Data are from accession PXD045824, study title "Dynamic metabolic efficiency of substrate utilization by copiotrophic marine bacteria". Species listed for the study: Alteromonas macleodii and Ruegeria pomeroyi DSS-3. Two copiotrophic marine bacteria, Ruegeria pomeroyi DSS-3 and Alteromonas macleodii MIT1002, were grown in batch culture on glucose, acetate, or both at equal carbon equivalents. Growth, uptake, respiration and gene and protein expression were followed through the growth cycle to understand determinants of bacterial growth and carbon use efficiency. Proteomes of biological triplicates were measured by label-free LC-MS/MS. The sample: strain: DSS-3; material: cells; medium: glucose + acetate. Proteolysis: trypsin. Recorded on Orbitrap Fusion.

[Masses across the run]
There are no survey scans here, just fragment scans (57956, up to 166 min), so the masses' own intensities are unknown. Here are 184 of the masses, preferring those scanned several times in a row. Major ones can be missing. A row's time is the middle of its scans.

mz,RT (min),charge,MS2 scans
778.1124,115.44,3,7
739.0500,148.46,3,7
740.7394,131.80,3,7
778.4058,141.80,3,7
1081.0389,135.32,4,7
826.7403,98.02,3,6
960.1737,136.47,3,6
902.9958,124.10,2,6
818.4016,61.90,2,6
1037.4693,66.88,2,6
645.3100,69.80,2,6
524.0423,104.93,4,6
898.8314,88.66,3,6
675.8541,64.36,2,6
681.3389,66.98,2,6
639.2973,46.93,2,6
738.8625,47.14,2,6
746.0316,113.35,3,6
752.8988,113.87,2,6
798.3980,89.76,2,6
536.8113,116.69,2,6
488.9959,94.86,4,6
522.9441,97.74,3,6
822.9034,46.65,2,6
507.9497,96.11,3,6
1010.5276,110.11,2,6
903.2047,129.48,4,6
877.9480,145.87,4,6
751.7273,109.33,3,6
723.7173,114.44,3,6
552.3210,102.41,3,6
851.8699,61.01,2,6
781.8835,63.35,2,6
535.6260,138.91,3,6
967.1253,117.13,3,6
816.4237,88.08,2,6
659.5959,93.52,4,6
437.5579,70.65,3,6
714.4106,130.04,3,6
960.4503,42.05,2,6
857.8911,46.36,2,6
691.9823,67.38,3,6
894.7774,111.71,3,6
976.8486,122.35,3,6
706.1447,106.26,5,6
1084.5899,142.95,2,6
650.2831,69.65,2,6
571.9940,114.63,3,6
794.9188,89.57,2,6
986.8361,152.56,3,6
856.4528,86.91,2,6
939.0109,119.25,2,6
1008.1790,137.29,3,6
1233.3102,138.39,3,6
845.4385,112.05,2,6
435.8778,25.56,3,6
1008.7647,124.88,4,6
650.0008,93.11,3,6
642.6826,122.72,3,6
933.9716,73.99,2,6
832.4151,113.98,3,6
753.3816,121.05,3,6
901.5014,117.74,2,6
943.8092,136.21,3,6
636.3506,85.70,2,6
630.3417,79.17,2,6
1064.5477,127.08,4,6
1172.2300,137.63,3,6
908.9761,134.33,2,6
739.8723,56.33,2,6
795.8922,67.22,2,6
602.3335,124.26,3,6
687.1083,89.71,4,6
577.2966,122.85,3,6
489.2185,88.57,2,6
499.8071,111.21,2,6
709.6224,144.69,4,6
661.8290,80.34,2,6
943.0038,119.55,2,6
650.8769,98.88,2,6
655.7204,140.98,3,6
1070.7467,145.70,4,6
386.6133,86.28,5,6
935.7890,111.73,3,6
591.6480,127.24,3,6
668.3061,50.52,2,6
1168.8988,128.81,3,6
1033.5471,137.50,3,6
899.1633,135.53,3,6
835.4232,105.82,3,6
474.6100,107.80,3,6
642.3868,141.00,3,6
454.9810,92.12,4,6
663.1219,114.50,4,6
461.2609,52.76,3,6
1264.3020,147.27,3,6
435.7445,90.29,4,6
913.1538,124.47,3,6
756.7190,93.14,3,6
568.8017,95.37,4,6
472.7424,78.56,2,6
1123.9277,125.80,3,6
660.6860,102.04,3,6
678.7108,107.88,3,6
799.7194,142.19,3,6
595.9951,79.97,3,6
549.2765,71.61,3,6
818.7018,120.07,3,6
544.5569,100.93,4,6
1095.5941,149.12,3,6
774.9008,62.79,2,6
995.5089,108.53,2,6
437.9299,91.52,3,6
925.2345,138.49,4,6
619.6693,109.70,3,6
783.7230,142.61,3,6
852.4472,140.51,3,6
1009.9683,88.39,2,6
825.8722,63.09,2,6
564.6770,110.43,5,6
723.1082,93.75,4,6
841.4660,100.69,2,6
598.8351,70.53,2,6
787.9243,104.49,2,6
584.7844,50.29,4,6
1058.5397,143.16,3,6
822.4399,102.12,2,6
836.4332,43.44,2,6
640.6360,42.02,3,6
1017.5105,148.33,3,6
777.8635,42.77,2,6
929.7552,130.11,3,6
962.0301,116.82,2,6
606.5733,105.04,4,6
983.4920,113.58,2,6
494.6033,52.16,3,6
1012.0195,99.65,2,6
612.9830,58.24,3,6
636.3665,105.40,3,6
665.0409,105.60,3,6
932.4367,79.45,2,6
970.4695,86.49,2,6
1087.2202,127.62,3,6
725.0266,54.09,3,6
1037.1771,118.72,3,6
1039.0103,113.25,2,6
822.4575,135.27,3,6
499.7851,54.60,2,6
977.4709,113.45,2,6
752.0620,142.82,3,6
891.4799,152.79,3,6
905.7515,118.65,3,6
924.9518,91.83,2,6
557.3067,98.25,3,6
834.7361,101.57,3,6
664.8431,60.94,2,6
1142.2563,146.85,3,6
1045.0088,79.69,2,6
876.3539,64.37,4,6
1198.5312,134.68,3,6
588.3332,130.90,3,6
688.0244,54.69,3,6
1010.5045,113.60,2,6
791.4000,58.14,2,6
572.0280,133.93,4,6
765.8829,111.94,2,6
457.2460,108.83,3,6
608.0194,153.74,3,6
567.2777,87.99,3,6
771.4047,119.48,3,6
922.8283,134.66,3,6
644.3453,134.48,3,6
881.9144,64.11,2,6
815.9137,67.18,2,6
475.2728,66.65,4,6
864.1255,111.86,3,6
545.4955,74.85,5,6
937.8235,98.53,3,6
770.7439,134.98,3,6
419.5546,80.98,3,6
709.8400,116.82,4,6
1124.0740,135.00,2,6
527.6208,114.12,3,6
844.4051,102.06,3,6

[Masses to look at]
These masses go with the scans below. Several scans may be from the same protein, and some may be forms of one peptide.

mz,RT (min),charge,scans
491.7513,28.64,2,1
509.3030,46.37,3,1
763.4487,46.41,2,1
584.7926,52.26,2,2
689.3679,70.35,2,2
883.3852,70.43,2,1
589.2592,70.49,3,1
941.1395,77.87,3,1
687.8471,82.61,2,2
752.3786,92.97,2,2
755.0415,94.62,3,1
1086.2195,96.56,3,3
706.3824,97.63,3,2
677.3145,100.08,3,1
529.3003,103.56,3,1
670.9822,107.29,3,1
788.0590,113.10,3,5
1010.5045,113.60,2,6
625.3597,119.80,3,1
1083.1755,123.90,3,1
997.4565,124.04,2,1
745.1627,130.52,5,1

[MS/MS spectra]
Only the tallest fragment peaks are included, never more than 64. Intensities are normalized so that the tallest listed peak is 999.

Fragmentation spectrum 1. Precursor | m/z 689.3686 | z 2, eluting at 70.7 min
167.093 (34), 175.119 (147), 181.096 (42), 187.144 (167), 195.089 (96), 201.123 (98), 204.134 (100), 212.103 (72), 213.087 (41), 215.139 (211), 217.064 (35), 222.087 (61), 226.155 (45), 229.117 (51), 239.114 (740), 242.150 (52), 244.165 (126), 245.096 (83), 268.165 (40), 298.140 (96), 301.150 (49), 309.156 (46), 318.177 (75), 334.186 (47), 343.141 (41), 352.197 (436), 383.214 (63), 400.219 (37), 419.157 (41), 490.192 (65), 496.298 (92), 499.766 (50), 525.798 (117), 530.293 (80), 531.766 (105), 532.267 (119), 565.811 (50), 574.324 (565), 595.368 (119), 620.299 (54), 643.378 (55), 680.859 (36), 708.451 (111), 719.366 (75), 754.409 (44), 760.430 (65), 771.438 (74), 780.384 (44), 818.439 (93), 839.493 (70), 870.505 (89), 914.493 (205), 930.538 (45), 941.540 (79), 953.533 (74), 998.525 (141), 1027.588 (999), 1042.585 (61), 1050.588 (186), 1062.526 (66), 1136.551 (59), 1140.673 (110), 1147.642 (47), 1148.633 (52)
Annotation: 204.13 y2; 301.15 y3-NH3; 318.18 y3; 334.19 b6-H2O²⁺; 400.22 y4-NH3; 680.86 precursor-NH3²⁺; 780.38 y7; 1136.55 y10
Best match: KLDIQSEFVNGK [fairly confident, 90%]
Protein: Acetylglutamate kinase (argB, Q5LW17)
Likely also present: DGYTAVQLGAGTPK/2 at m/z 689.35, with 244.17 y2; 530.29 y6; 643.38 y7; 771.44 y8; 870.51 y9; 941.54 y10; 1042.59 y11

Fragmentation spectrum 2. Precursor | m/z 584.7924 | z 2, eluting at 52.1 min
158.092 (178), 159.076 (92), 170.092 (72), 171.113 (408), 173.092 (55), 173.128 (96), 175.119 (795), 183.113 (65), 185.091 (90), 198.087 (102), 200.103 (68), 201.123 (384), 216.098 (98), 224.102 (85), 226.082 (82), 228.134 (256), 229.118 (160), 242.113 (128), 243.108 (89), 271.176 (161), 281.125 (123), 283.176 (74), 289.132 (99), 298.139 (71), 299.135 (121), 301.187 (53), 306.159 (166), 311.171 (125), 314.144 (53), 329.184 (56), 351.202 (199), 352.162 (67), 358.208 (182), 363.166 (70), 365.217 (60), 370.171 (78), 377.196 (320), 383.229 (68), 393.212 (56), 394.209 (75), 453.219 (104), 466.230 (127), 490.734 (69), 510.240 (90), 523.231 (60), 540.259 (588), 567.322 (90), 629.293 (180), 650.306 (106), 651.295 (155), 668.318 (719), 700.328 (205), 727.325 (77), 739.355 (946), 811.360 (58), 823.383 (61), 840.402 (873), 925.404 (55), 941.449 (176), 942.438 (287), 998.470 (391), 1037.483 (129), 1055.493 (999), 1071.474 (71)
Annotation: 158.09 y1-NH3; 159.08 internal GT; 171.11 b2; 173.09 internal TA; 175.12 y1; 198.09 internal GGT-H2O; 200.10 internal AQ; 216.10 internal GGT; 228.13 b3; 289.13 y2-NH3; 301.19 a4; 306.16 y2; 311.17 b4-H2O; 329.18 b4; 363.17 internal AQY; 377.20 y3; 490.73 y9-H2O²⁺; 523.23 y4-NH3; 540.26 y4; 651.30 y5-NH3; 668.32 y5; 739.36 y6; 823.38 y7-NH3; 840.40 y7; 941.45 y8; 998.47 y9; 1037.48 y10-H2O; 1055.49 y10
Best match: LGGTTAQYAMR [confident, 99%]
Protein: DNA-3-methyladenine glycosylase I (SPO1129, Q5LUC5)
Likely also present: VENQAYDGFK/2 at m/z 585.77, with 229.12 b2; 351.20 y3; 466.23 y4; 629.29 y5; 700.33 y6; 1071.47 y9

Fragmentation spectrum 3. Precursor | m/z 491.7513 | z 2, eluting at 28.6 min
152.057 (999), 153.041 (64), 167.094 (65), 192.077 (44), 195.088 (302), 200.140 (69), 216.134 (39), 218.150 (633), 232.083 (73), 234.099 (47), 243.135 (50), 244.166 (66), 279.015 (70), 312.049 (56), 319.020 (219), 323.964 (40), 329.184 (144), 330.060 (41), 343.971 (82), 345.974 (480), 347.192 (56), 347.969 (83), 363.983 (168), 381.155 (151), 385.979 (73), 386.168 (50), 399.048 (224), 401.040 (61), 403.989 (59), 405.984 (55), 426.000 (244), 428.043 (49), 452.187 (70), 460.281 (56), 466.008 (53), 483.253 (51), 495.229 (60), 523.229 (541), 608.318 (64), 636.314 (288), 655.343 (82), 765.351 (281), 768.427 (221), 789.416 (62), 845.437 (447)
Annotation: 167.09 a2; 195.09 b2; 200.14 y2-H2O; 218.15 y2; 234.10 b3-H2O; 243.14 internal LE; 329.18 y3-H2O; 347.19 y3; 381.16 b4; 452.19 b5; 460.28 y4; 495.23 a6; 523.23 b6; 608.32 a7; 636.31 b7; 765.35 b8; 845.44 y9
Best match: HGGEAALEAK [confident, 99%]
Protein: DNA-3-methyladenine glycosylase I (SPO1129, Q5LUC5)

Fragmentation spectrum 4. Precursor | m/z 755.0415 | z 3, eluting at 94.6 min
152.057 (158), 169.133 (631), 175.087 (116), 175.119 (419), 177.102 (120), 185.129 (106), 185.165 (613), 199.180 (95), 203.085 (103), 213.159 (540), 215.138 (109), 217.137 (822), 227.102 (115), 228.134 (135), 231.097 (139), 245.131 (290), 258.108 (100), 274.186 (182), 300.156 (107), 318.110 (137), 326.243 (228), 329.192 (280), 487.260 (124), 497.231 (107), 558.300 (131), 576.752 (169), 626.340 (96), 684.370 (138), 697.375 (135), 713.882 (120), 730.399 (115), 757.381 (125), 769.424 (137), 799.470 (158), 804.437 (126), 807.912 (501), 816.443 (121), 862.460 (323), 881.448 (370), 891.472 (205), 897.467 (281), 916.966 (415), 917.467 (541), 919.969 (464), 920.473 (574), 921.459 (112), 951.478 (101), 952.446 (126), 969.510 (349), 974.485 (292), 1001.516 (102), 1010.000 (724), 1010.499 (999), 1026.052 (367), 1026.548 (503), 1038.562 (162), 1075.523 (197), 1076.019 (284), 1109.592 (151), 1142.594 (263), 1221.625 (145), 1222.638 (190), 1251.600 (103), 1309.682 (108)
Annotation: 175.12 y1; 217.14 a2; 245.13 b2; 258.11 internal ADA; 318.11 internal MAD; 487.26 y5; 558.30 y6; 713.88 y14²⁺; 807.91 y16²⁺; 881.45 y17²⁺; 916.97 y18²⁺; 917.47 y18²⁺ iso1; 974.49 y19²⁺; 1010.00 y20²⁺; 1010.50 y20²⁺ iso1; 1075.52 y21²⁺; 1076.02 y21²⁺ iso1; 1142.59 y12
Best match: IMADAFGMQRPMSGVIAGPSAR [confident, 99%]
Protein: Hedgehog/Intein (Hint) domain-containing protein (SPO0905, Q5LUZ7)

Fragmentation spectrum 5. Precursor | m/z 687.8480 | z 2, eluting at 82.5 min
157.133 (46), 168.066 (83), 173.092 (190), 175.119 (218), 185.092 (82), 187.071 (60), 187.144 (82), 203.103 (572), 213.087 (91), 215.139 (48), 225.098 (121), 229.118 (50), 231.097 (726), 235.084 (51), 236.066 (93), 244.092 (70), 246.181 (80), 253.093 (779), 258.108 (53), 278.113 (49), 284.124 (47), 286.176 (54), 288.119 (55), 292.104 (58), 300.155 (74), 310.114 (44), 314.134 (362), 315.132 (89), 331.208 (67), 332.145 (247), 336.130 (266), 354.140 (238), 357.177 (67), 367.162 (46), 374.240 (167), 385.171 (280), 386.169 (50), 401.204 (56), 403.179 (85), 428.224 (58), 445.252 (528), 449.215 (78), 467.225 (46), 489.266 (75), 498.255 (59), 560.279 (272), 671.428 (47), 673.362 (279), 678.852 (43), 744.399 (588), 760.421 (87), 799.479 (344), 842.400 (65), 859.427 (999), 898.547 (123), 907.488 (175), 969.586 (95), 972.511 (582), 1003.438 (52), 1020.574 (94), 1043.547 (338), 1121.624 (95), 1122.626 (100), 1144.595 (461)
Annotation: 173.09 internal TA; 175.12 y1; 187.07 internal DA; 203.10 a2; 213.09 b2-H2O; 229.12 internal LD; 231.10 b2; 286.18 internal TAL; 300.16 internal ALD; 314.13 b3-H2O; 331.21 y3; 332.15 b3; 385.17 b4-H2O; 386.17 internal DNGV; 401.20 internal TALD; 403.18 b4; 428.22 y4-NH3; 445.25 y4; 498.26 b5-H2O; 560.28 y5; 673.36 y6; 744.40 y7; 842.40 y8-NH3; 859.43 y8; 972.51 y9; 1043.55 y10; 1144.60 y11
Best match: TETALDALDNGVR [confident, 99%]
Protein: Acetylglutamate kinase (argB, Q5LW17)
Likely also present: DHTIFATVDGAVK/2 at m/z 687.36, with 246.18 y2; 253.09 b2; 354.14 b3; 374.24 y4; 467.23 b4; 489.27 y5; 760.42 y8; 907.49 y9; 1020.57 y10; 1121.62 y11

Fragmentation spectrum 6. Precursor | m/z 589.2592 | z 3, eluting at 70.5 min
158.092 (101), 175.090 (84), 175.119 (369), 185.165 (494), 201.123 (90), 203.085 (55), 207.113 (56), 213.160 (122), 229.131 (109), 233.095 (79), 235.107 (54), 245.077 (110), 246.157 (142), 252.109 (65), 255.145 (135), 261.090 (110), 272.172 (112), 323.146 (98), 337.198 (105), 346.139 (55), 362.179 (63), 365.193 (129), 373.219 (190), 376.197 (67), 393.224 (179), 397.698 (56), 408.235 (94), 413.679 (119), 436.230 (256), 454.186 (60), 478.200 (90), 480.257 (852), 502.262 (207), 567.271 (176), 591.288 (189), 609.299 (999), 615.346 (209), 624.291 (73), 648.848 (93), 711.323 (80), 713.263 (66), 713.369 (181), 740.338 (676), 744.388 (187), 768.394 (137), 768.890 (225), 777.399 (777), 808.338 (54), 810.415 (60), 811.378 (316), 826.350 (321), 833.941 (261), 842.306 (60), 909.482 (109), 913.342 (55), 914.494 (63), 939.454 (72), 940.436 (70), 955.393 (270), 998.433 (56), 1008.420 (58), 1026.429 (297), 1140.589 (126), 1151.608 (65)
Annotation: 158.09 y1-NH3; 175.09 internal AM-CO; 175.12 y1; 203.09 internal AM; 207.11 internal SF-CO; 229.13 y2-NH3; 233.10 internal ME-CO; 235.11 internal SF; 245.08 internal DE; 246.16 y2; 252.11 internal GGH; 261.09 internal ME; 323.15 internal GGHA; 337.20 a4; 365.19 b4; 376.20 y3-NH3; 393.22 y3; 408.24 a5; 413.68 b9²⁺; 436.23 b5; 478.20 b10²⁺; 480.26 y4; 567.27 b6; 591.29 y5-H2O; 609.30 y5; 624.29 b7; 711.32 b8; 740.34 y6; 808.34 b9-H2O; 811.38 y7; 826.35 b9; 955.39 b10; 998.43 a11; 1008.42 b11-H2O; 1026.43 b11
Best match: LGGHAMGSDEAMESFAR [confident, 99%]
Protein: Acetylglutamate kinase (argB, Q5LW17)

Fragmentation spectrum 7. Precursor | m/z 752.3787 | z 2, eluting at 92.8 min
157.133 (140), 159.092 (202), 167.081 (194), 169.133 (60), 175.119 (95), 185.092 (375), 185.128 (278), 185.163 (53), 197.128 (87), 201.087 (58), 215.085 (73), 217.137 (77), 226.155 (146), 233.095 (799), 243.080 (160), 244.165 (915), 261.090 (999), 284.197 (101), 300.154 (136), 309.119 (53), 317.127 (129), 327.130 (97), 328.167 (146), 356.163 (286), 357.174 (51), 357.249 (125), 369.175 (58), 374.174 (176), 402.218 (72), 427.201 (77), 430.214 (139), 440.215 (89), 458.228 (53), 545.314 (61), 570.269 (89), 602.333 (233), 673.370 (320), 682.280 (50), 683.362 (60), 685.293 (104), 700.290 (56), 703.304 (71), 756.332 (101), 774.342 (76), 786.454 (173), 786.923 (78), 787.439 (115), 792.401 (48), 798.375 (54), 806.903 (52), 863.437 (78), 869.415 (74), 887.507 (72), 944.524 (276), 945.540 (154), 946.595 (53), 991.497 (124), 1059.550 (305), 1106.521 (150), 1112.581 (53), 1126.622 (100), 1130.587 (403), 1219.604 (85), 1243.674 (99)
Annotation: 157.13 internal IA-CO; 185.13 internal IA; 226.16 y2-H2O; 233.10 a2; 243.08 b2-H2O; 244.17 y2; 261.09 b2; 300.15 internal IAD; 317.13 internal AGGM; 356.16 b3-H2O; 357.25 y3; 374.17 b3; 427.20 b4-H2O; 545.31 y5; 602.33 y6; 673.37 y7; 700.29 b7-H2O; 786.45 y8; 887.51 y9; 944.52 y10; 1059.55 y11; 1112.58 y12-H2O; 1130.59 y12; 1243.67 y13
Best match: EMIADGTIAGGMIPK [confident, 99%]
Protein: Acetylglutamate kinase (argB, Q5LW17)

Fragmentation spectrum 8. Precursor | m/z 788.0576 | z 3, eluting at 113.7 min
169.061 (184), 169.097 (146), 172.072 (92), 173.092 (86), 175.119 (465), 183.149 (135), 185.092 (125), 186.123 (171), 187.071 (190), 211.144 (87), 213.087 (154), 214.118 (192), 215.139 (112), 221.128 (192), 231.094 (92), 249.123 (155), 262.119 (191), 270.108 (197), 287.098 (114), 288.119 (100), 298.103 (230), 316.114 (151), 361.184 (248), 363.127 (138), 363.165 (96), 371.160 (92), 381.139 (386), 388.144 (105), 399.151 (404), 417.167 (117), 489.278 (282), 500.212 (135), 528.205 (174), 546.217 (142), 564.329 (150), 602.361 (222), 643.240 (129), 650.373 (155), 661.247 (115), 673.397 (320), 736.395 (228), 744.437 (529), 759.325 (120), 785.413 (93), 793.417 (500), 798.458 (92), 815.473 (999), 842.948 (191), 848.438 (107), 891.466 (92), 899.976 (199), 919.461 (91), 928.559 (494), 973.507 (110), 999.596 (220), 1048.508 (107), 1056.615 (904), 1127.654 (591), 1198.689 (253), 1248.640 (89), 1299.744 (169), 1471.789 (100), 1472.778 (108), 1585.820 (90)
Annotation: 169.06 b2-H2O; 172.07 internal NG; 173.09 internal TA; 175.12 y1; 186.12 internal NV-CO; 187.07 b2; 214.12 internal NV; 221.13 internal TF-CO; 249.12 internal TF; 262.12 internal FN; 287.10 internal NGD; 288.12 a3; 298.10 b3-H2O; 316.11 b3; 361.18 y3; 363.17 internal TFN; 388.14 internal NGDT; 399.15 b4-H2O; 489.28 y4; 546.22 b5-H2O; 564.33 y12²⁺; 602.36 y5; 650.37 y14²⁺; 661.25 b6-NH3; 673.40 y6; 736.40 y16²⁺; 744.44 y7; 759.33 b7-H2O; 793.42 y17²⁺; 815.47 y8; 842.95 y18²⁺; 891.47 y19-NH3²⁺; 899.98 y19²⁺; 928.56 y9; 973.51 y20²⁺; 999.60 y10; 1056.62 y11; 1127.65 y12; 1198.69 y13; 1299.74 y14; 1471.79 y16; 1585.82 y17
Best match: EGETFNVNGDTAAGAIAAALKADR [confident, 99%]
Protein: Acetylglutamate kinase (argB, Q5LW17)

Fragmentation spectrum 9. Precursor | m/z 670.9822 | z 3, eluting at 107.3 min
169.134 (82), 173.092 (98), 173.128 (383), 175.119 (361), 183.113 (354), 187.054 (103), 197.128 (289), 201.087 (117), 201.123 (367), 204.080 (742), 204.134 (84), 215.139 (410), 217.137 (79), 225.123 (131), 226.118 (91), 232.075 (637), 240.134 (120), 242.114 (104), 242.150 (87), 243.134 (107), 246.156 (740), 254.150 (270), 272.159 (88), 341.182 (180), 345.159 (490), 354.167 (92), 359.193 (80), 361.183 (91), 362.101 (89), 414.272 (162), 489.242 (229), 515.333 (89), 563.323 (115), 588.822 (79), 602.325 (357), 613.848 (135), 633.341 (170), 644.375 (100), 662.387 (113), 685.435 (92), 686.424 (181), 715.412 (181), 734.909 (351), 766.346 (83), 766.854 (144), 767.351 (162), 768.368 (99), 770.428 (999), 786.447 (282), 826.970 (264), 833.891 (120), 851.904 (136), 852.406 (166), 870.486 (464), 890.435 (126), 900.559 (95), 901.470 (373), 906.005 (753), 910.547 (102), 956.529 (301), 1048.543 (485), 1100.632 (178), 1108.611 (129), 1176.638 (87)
Annotation: 175.12 y1; 204.08 a2; 232.08 b2; 246.16 y2; 345.16 b3; 361.18 y3; 362.10 internal MDD; 489.24 y4; 588.82 y10²⁺; 602.33 y5; 715.41 y6; 768.37 y13²⁺; 786.45 y7; 833.89 y14²⁺; 890.44 y15²⁺; 901.47 y8; 1048.54 y9; 1176.64 y10
Best match: C(+57.02)ALMDDEKFDALLQDAR [confident, 99%]
Protein: DNA-3-methyladenine glycosylase I (SPO1129, Q5LUC5)
Likely also present: VTASIAELTPLRDEIAGVR/3 at m/z 671.04, with 201.12 b2; 272.16 b3; 359.19 b4; 515.33 y5; 644.38 y6

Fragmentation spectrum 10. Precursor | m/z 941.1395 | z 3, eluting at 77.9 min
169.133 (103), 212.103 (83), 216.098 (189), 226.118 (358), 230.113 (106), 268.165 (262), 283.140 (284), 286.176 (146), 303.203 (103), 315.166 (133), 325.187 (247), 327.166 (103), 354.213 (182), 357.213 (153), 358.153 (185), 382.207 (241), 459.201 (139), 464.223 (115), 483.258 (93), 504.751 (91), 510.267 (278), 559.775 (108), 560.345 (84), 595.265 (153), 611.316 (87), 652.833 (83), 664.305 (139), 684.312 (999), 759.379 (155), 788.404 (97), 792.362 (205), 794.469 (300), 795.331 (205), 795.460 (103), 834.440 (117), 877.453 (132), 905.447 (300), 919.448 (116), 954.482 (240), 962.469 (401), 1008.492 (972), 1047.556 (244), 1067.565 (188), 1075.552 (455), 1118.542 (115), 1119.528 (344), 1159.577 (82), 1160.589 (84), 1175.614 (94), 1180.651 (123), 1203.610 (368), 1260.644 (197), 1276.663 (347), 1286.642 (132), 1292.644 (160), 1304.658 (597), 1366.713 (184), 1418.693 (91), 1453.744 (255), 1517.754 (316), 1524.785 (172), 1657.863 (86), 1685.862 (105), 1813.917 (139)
Annotation: none
Best match: not identified

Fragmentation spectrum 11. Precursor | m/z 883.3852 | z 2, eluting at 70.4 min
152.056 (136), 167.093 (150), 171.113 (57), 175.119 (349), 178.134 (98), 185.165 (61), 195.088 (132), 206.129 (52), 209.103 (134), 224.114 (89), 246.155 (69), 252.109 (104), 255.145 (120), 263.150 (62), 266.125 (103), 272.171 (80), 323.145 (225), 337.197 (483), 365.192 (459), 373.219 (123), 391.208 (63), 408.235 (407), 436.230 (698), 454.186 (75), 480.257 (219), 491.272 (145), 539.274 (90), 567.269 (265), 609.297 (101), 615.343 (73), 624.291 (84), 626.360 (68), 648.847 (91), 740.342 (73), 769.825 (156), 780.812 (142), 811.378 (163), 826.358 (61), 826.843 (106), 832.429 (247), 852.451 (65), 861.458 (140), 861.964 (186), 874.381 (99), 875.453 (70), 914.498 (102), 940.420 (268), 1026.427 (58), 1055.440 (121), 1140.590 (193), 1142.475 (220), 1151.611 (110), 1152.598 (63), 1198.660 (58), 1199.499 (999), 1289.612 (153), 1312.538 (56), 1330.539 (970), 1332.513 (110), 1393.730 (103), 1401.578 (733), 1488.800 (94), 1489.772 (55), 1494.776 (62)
The same neutral mass as scan 6, in a different charge state and at about the same time. Recurring here: that scan's b9, b11, y1, y2, y4, y5, y6 and y7.
Annotation: 167.09 internal GH-CO; 171.11 b2; 175.12 y1; 195.09 internal GH; 209.10 internal HA; 246.16 y2; 252.11 internal GGH; 266.13 internal GHA; 323.15 internal GGHA; 337.20 a4; 365.19 b4; 408.24 a5; 436.23 b5; 480.26 y4; 539.27 a6; 567.27 b6; 609.30 y5; 624.29 b7; 740.34 y6; 769.83 y14²⁺; 811.38 y7; 826.36 b9; 826.84 y16²⁺; 874.38 precursor-H2O²⁺; 940.42 y8; 1026.43 b11; 1055.44 y9; 1142.48 y10; 1199.50 y11; 1312.54 y12-H2O; 1330.54 y12; 1401.58 y13
Best match: LGGHAMGSDEAMESFAR [confident, 99%]
Protein: Acetylglutamate kinase (argB, Q5LW17)

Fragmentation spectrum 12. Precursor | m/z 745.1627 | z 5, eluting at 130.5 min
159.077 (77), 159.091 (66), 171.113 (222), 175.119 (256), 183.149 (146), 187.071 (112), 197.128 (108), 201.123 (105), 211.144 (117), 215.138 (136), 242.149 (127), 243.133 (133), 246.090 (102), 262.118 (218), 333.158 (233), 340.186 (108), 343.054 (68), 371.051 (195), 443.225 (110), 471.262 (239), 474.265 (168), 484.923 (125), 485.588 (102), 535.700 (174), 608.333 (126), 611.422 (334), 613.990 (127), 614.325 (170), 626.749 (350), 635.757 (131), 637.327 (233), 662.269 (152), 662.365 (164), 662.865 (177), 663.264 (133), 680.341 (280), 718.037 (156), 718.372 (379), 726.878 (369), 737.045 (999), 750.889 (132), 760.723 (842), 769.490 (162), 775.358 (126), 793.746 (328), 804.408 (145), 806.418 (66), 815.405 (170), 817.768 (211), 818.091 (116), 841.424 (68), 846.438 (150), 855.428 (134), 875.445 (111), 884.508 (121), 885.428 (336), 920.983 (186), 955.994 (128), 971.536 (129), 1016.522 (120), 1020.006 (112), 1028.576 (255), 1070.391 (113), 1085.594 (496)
Annotation: none
Best match: no reliable match

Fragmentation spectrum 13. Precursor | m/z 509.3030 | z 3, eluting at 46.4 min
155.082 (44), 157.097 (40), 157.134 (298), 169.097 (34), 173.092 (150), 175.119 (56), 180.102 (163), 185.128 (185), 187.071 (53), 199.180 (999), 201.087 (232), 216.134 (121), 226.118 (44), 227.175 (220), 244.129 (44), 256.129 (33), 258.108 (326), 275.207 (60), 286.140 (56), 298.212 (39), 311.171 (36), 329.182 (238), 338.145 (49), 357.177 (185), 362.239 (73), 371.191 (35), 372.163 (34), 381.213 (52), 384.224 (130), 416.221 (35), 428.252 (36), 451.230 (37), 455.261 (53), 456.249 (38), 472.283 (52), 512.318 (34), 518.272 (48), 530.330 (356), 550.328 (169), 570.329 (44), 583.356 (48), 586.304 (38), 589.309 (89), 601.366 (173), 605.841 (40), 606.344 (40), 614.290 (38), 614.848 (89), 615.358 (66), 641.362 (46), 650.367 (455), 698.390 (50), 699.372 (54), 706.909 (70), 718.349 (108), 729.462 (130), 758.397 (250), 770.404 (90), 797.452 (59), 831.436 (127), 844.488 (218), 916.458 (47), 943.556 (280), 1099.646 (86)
Annotation: 157.10 internal GV; 169.10 internal AP; 173.09 internal AE-CO; 187.07 internal EG; 199.18 a2; 201.09 internal AE; 216.13 internal SK; 227.18 b2; 244.13 internal DK; 256.13 internal PAS; 258.11 internal AEG; 275.21 y2; 286.14 internal EGV; 298.21 b3; 357.18 internal AEGV; 362.24 y3; 371.19 internal IAEG; 384.22 internal PASK; 472.28 y9²⁺; 512.32 y5-H2O; 530.33 y5; 550.33 y11²⁺; 601.37 y6; 605.84 y12-H2O²⁺; 606.34 y12-H2O²⁺ iso1; 614.85 y12²⁺; 641.36 y13-H2O²⁺; 650.37 y13²⁺; 698.39 y14-NH3²⁺; 706.91 y14²⁺; 729.46 y7; 844.49 y8; 943.56 y9; 1099.65 y11
Best match: LIAEGVVDKAPASKK [confident, 99%]
Protein: DNA-3-methyladenine glycosylase I (SPO1129, Q5LUC5)
Likely also present: ALLEAHYAK/2 at m/z 508.28, with 185.13 b2; 381.21 y3; 518.27 y4; 589.31 y5; 718.35 y6; 831.44 y7

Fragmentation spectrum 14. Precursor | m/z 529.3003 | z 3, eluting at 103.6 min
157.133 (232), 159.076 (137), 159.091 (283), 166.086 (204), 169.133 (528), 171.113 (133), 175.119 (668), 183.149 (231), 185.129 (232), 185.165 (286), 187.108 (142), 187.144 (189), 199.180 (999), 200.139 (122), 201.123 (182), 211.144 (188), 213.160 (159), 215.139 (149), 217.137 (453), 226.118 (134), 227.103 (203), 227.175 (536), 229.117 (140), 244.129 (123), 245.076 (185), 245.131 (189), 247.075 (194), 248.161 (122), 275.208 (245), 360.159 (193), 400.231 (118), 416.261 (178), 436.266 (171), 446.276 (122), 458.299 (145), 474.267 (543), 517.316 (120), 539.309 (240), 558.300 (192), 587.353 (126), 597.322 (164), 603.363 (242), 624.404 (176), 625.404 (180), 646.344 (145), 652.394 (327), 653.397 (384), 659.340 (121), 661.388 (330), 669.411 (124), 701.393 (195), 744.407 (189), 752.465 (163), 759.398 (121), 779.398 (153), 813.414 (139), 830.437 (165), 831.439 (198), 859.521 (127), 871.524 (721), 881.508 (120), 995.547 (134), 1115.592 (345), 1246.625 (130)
Annotation: 187.11 y3-NH3²⁺; 199.18 a2; 227.18 b2; 275.21 y2; 360.16 internal LMD; 436.27 y8²⁺; 558.30 y10²⁺; 597.32 internal PLSALD; 661.39 y6; 871.52 y8; 1115.59 y10; 1246.63 y11
Best match: ILLMDEPLSALDKK [fairly confident, 90%]
Protein: Spermidine/putrescine import ATP-binding protein PotA (potA, Q5LKJ9)

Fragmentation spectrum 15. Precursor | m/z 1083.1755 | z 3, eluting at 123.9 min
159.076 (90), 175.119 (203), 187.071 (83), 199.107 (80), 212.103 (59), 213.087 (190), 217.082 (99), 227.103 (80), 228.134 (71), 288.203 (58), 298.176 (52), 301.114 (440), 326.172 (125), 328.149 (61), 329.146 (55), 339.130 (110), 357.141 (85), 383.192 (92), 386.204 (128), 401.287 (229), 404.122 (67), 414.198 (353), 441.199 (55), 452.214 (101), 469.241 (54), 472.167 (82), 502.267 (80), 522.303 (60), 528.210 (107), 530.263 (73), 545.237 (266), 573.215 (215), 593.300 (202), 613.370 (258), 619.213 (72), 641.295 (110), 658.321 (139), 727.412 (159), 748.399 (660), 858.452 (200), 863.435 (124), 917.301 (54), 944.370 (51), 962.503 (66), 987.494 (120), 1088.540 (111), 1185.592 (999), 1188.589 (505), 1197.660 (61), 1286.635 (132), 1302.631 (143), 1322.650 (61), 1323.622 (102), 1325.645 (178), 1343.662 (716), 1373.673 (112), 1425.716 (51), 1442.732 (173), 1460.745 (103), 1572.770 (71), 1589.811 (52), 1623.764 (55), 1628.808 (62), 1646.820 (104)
Annotation: 159.08 a2; 175.12 y1; 187.07 b2; 199.11 internal TP; 212.10 internal NP; 213.09 internal PD; 228.13 internal NL; 288.20 y2; 301.11 b3; 326.17 internal PDL; 328.15 internal PTE; 383.19 internal PDLG; 386.20 a4; 401.29 y3; 404.12 internal C(+57.02)DQ; 414.20 b4; 528.21 b5-NH3; 530.26 internal PDLGF; 545.24 b5; 593.30 y10²⁺; 613.37 y5; 641.30 b6-NH3; 658.32 b6; 727.41 y6; 858.45 y7; 987.49 y8; 1088.54 y9; 1185.59 y10; 1286.64 y11; 1325.65 y12-H2O; 1343.66 y12; 1425.72 y13-NH3; 1442.73 y13; 1572.77 y14-NH3; 1589.81 y14; 1628.81 y15-H2O; 1646.82 y15
Best match: DANLMIC(+57.02)DQTNPDLGFVGTPTEMNPDLLR [confident, 99%]
Protein: Acetylglutamate kinase (argB, Q5LW17)

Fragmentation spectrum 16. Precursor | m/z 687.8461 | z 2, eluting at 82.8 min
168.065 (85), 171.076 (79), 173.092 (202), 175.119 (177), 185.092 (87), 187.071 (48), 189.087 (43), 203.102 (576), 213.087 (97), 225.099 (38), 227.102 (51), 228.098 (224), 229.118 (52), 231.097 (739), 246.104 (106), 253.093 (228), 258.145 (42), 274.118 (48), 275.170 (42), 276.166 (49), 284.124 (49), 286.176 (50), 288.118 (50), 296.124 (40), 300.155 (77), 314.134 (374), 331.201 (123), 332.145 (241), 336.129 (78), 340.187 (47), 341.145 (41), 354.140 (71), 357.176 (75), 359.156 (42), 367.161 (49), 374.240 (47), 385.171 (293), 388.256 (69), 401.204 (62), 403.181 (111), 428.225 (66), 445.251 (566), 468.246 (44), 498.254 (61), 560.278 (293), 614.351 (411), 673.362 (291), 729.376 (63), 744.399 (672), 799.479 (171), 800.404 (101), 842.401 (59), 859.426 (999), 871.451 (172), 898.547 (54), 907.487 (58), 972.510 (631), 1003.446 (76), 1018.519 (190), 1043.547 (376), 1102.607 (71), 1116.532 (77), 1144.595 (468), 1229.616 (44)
Same precursor as scan 5 and at about the same time. The peaks in common include that scan's y4, y5, y6, y7, y8, y9, y10 and y11.
Annotation: 173.09 internal TA; 175.12 y1; 187.07 internal DA; 203.10 a2; 213.09 b2-H2O; 229.12 internal LD; 231.10 b2; 286.18 internal TAL; 300.16 internal ALD; 314.13 b3-H2O; 332.15 b3; 385.17 b4-H2O; 401.20 internal TALD; 403.18 b4; 428.23 y4-NH3; 445.25 y4; 498.25 b5-H2O; 560.28 y5; 673.36 y6; 744.40 y7; 842.40 y8-NH3; 859.43 y8; 972.51 y9; 1043.55 y10; 1144.60 y11
Best match: TETALDALDNGVR [confident, 99%]
Protein: Acetylglutamate kinase (argB, Q5LW17)

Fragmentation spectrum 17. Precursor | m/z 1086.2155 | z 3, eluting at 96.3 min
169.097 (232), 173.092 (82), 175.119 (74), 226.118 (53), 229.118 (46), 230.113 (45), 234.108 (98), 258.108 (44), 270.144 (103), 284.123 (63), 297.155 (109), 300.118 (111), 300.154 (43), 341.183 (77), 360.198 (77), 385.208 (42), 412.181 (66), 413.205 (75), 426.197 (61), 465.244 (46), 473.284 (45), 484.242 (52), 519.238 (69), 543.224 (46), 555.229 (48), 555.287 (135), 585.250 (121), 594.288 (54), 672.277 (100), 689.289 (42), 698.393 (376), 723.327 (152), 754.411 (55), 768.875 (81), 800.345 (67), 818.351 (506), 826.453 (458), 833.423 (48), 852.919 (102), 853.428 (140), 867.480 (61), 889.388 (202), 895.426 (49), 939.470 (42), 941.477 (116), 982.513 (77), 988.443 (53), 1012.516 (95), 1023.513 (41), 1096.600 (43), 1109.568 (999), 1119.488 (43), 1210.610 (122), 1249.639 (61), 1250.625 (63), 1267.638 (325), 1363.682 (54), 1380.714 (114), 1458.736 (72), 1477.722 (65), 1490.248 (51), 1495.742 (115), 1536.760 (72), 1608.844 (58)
Annotation: none
Best match: no confident match

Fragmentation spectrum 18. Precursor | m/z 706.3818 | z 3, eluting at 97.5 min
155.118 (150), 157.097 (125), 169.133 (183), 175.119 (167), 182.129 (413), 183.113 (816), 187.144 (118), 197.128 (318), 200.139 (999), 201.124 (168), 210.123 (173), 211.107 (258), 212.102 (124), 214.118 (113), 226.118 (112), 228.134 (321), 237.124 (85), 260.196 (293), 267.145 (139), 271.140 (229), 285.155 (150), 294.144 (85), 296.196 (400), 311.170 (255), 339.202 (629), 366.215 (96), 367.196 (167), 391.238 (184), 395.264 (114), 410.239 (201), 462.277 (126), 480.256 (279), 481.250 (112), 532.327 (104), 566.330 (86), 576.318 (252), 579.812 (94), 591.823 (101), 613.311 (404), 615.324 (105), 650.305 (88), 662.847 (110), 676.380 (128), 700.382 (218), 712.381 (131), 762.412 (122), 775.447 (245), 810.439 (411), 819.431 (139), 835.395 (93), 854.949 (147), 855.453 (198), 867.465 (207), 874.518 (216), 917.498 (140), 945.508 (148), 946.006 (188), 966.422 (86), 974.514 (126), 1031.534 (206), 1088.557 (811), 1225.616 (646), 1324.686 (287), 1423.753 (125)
Annotation: 157.10 internal VG; 169.13 internal PV-CO; 197.13 internal PV; 200.14 a2; 210.12 b2-H2O; 211.11 b2-NH3; 212.10 internal NP; 214.12 internal VN; 228.13 b2; 260.20 y2; 267.15 b3-H2O; 271.14 internal GVN; 285.16 b3; 296.20 internal PVV; 311.17 internal VNP; 366.22 b4-H2O; 367.20 b4-NH3; 391.24 y3; 395.26 internal PVVV; 410.24 internal VNPV; 462.28 y4; 480.26 b5-H2O; 532.33 internal PVVVH; 576.32 y5; 591.82 b13-H2O²⁺; 613.31 y12²⁺; 662.85 y13²⁺; 676.38 b7-H2O; 700.38 precursor-H2O³⁺; 712.38 y14²⁺; 762.41 b16-H2O²⁺; 775.45 b8-H2O; 810.44 y16²⁺; 819.43 b17-H2O²⁺; 854.95 b18-H2O²⁺; 855.45 b18-H2O²⁺ iso1; 867.47 y17²⁺; 874.52 b9-H2O; 917.50 y8; 945.51 y19²⁺; 946.01 y19²⁺ iso1; 974.51 y9; 1031.53 y10; 1088.56 y11; 1225.62 y12; 1324.69 y13; 1423.75 y14
Best match: QVGVNPVVVHGGGPMINAMLK [confident, 99%]
Protein: Acetylglutamate kinase (argB, Q5LW17)

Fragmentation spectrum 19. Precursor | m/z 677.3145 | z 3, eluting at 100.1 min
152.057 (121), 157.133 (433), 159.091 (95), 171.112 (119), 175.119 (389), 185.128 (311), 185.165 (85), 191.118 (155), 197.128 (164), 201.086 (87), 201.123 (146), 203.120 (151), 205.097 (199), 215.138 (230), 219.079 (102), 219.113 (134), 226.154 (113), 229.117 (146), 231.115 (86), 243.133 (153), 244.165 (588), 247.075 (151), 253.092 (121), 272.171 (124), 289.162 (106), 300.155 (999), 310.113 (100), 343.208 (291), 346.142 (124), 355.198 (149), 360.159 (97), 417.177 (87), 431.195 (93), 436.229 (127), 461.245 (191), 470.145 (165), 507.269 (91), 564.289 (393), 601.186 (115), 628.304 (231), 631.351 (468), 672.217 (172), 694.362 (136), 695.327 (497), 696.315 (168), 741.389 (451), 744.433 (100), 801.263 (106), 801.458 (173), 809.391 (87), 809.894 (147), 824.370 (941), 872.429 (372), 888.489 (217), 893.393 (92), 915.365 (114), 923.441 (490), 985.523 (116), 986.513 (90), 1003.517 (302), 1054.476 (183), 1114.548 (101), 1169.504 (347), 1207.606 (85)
Annotation: 159.09 imm. W; 175.12 y1; 191.12 a2; 219.11 b2; 343.21 y3; 694.36 y6
Best match: FAEVTMDDQWIHVDPAR [tentative, 60%]; or DVRDAAIMLEAMC(+57.02)GHDPK picked at isotope +1 [doubtful, 15%]; or anything else [doubtful, 25%]
Different peptides fit this precursor.
Protein: Nodulation protein N (SPO1972, Q5LRZ8), if the peptide is right

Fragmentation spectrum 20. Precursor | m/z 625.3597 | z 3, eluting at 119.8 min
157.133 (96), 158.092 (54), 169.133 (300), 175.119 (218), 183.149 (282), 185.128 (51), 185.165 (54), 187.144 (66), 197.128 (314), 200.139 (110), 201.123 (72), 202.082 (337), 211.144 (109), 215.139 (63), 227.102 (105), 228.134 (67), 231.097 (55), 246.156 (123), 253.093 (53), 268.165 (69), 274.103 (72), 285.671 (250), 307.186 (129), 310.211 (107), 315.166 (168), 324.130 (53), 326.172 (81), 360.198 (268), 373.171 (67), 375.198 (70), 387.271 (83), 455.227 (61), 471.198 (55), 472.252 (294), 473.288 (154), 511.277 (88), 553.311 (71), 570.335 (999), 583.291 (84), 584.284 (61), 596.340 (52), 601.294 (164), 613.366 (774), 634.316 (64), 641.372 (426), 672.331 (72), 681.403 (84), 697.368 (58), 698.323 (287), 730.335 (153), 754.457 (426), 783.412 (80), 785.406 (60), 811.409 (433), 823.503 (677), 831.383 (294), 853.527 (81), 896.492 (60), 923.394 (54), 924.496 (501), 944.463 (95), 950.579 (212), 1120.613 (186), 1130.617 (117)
Annotation: 157.13 internal IA-CO; 158.09 y1-NH3; 169.13 internal PV-CO; 175.12 y1; 183.15 internal IP-CO; 185.13 internal IA; 197.13 internal PV; 200.14 a2; 211.14 internal IP; 228.13 b2; 253.09 internal HD; 268.17 internal PLG; 285.67 y6²⁺; 310.21 internal IPV; 324.13 internal AHD; 360.20 y4; 375.20 b3; 471.20 internal FAHD; 473.29 y5; 511.28 b9²⁺; 553.31 y6-NH3; 570.34 y6; 641.37 y7; 698.32 b6; 754.46 y8; 783.41 a7; 811.41 b7; 853.53 y9; 896.49 a8; 924.50 b8; 950.58 y10; 1120.61 b10
Best match: NLFAHDIIPVIAPLGAGR [confident, 99%]
Protein: Acetylglutamate kinase (argB, Q5LW17)
Likely also present: ISDAVLDAFLTEEPEAR/3 at m/z 625.98, with 201.12 b2; 246.16 y2; 472.25 y4; 601.29 y5; 730.34 y6; 785.41 b8; 831.38 y7; 944.46 y8

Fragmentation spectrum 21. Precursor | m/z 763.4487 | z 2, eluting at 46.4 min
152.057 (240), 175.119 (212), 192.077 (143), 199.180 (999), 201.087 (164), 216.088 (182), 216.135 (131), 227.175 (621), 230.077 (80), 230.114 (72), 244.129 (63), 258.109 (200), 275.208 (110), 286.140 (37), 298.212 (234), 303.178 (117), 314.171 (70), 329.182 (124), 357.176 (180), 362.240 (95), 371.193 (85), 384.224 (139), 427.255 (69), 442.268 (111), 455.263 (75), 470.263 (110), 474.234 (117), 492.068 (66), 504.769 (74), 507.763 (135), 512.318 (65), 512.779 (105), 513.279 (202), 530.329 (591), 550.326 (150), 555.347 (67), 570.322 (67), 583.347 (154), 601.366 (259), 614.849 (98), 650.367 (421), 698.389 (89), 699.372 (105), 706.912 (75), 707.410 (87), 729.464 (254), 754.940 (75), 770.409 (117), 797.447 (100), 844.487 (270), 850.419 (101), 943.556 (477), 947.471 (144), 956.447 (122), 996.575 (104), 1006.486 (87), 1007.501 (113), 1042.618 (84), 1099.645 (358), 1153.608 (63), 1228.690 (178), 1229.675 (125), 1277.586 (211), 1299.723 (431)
Same neutral mass as scan 13, at another charge and at about the same time. The peaks in common include that scan's y7, y8, y9, y11, y11²⁺, y12²⁺, y13²⁺ and y14²⁺.
Annotation: 199.18 a2; 201.09 internal AE; 216.14 internal SK; 227.18 b2; 244.13 internal DK; 258.11 internal AEG; 275.21 y2; 286.14 internal EGV; 298.21 b3; 314.17 internal IAE; 357.18 internal AEGV; 362.24 y3; 371.19 internal IAEG; 384.22 internal PASK; 427.26 b4; 442.27 internal VVDK; 512.32 y5-H2O; 530.33 y5; 550.33 y11²⁺; 555.35 a6; 583.35 b6; 601.37 y6; 614.85 y12²⁺; 650.37 y13²⁺; 698.39 y14-NH3²⁺; 706.91 y14²⁺; 707.41 y14²⁺ iso1; 729.46 y7; 754.94 precursor-NH3²⁺; 797.45 b8; 844.49 y8; 943.56 y9; 996.58 b10; 1042.62 y10; 1099.65 y11; 1228.69 y12; 1299.72 y13
Best match: LIAEGVVDKAPASKK [confident, 99%]
Protein: DNA-3-methyladenine glycosylase I (SPO1129, Q5LUC5)

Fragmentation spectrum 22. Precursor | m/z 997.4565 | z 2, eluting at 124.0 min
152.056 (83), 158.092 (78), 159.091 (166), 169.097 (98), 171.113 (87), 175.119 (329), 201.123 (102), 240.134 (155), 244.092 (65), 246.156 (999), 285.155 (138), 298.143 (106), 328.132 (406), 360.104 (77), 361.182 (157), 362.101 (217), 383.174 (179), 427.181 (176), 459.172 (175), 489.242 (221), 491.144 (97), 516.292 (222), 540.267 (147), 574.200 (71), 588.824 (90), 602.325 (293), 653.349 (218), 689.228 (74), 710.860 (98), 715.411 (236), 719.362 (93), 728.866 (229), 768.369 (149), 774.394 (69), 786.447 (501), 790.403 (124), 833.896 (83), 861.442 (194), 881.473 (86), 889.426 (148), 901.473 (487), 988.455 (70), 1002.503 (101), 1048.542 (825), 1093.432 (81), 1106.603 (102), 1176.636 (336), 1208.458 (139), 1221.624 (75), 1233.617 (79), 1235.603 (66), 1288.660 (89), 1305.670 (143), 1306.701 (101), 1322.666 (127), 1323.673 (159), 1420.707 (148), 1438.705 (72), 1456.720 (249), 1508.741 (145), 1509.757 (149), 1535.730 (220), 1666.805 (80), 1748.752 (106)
Compared with scan 9, the neutral mass is about 17.03 Da lighter. The peaks in common include that scan's y6, y7, y8, y9, y10, y10²⁺, y13²⁺ and y14²⁺. Moved by the same mass: that scan's b3 to 328.13.
Annotation: 158.09 y1-NH3; 175.12 y1; 244.09 internal QD; 246.16 y2; 328.13 b3; 360.10 internal DDE; 361.18 y3; 362.10 internal MDD; 459.17 b4; 489.24 y4; 491.14 internal MDDE; 574.20 b5; 588.82 y10²⁺; 602.33 y5; 653.35 y11²⁺; 689.23 b6; 710.86 y12²⁺; 715.41 y6; 768.37 y13²⁺; 786.45 y7; 833.90 y14²⁺; 901.47 y8; 988.46 precursor-H2O²⁺; 1048.54 y9; 1093.43 b9; 1176.64 y10; 1208.46 b10; 1288.66 y11-NH3; 1305.67 y11; 1420.71 y12; 1535.73 y13; 1748.75 b15
Best match: C(+39.99)ALMDDEKFDALLQDAR [leaning, 70%]; or anything else [doubtful, 30%]
Protein: DNA-3-methyladenine glycosylase I (SPO1129, Q5LUC5), if the peptide is right

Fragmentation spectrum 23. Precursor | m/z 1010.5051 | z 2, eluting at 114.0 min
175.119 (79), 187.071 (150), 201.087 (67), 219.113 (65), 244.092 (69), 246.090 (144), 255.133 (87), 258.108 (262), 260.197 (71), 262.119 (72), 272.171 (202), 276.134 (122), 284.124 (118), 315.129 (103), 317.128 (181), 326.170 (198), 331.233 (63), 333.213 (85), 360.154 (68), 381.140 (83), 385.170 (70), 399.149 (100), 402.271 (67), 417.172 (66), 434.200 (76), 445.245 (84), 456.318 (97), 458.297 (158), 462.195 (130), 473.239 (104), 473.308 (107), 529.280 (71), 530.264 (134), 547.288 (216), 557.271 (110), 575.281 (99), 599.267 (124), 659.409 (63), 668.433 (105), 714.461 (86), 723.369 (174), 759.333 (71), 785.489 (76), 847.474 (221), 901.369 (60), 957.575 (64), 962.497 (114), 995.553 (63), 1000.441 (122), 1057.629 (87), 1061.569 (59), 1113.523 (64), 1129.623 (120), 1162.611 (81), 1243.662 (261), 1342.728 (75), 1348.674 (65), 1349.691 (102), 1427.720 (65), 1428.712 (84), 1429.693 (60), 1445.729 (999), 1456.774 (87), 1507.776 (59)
Compared with scan 8, the neutral mass is about 342.16 Da lighter. Shared peaks include that scan's b2. Moved by the same mass: that scan's y6 to 331.23 (y3 here), y7 to 402.27 (y4 here), y8 to 473.31 (y5 here), y12 to 785.49 (y9 here), y14 to 957.58 (y11 here).
Annotation: 187.07 b2; 260.20 y2; 331.23 y3; 399.15 b4-H2O; 402.27 y4; 473.31 y5; 759.33 b7-H2O; 785.49 y9; 957.58 y11; 1129.62 y13; 1243.66 y14; 1342.73 y15; 1456.77 y16
Best match: EGETFNVNGDTAAGAIAAALK [confident, 99%]
Protein: Acetylglutamate kinase (argB, Q5LW17)
Likely also present: GEAFGIPGETVDGMNVLSVK/2 at m/z 1010.50, with 258.11 b3; 333.21 y3; 462.20 b5; 575.28 b6; 659.41 y6; 847.47 y8; 962.50 y9; 1061.57 y10; 1162.61 y11; 1348.67 y13; 1445.73 y14

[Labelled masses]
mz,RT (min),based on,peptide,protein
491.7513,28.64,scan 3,HGGEAALEAK,DNA-3-methyladenine glycosylase I (Q5LUC5)
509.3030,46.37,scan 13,LIAEGVVDKAPASKK,DNA-3-methyladenine glycosylase I (Q5LUC5)
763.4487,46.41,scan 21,LIAEGVVDKAPASKK,DNA-3-methyladenine glycosylase I (Q5LUC5)
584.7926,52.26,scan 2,LGGTTAQYAMR,DNA-3-methyladenine glycosylase I (Q5LUC5)
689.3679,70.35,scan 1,KLDIQSEFVNGK,argB
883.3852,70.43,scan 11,LGGHAMGSDEAMESFAR,argB
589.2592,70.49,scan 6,LGGHAMGSDEAMESFAR,argB
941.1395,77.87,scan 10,unlabelled,-
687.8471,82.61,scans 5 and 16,TETALDALDNGVR,argB
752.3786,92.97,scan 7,EMIADGTIAGGMIPK,argB
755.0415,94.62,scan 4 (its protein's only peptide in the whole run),IMADAFGMQRPMSGVIAGPSAR,Hedgehog/Intein (Hint) domain-containing protein (Q5LUZ7) (rests on one peptide)
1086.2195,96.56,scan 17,unlabelled,-
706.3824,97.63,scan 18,QVGVNPVVVHGGGPMINAMLK,argB
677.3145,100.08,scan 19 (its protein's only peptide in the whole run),FAEVTMDDQWIHVDPAR (uncertain),"Nodulation protein N (Q5LRZ8), if the peptide is right (rests on one peptide)"
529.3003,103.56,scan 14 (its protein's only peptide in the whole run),ILLMDEPLSALDKK,potA (rests on one peptide)
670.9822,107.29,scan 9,C(+57.02)ALMDDEKFDALLQDAR,DNA-3-methyladenine glycosylase I (Q5LUC5)
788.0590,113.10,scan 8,EGETFNVNGDTAAGAIAAALKADR,argB
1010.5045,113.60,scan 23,EGETFNVNGDTAAGAIAAALK,argB
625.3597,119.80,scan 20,NLFAHDIIPVIAPLGAGR,argB
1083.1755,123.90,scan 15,DANLMIC(+57.02)DQTNPDLGFVGTPTEMNPDLLR,argB
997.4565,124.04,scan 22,C(+39.99)ALMDDEKFDALLQDAR (uncertain),"DNA-3-methyladenine glycosylase I (Q5LUC5), if the peptide is right"
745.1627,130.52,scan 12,unlabelled,-

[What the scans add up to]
- Scans 1, 5, 6, 7, 8, 11, 15, 16, 18, 20 and 23: 9 peptides of Acetylglutamate kinase (argB, Q5LW17). These scans cover residues 36-52, 59-91, 132-202 and 230-257 of its 287 residues.
- Scans 2, 3, 9, 13 and 21: 4 peptides of DNA-3-methyladenine glycosylase I (SPO1129, Q5LUC5). These scans cover residues 15-24, 79-95, 148-158 and 175-189 of its 220 residues. Scan 22 may belong here too.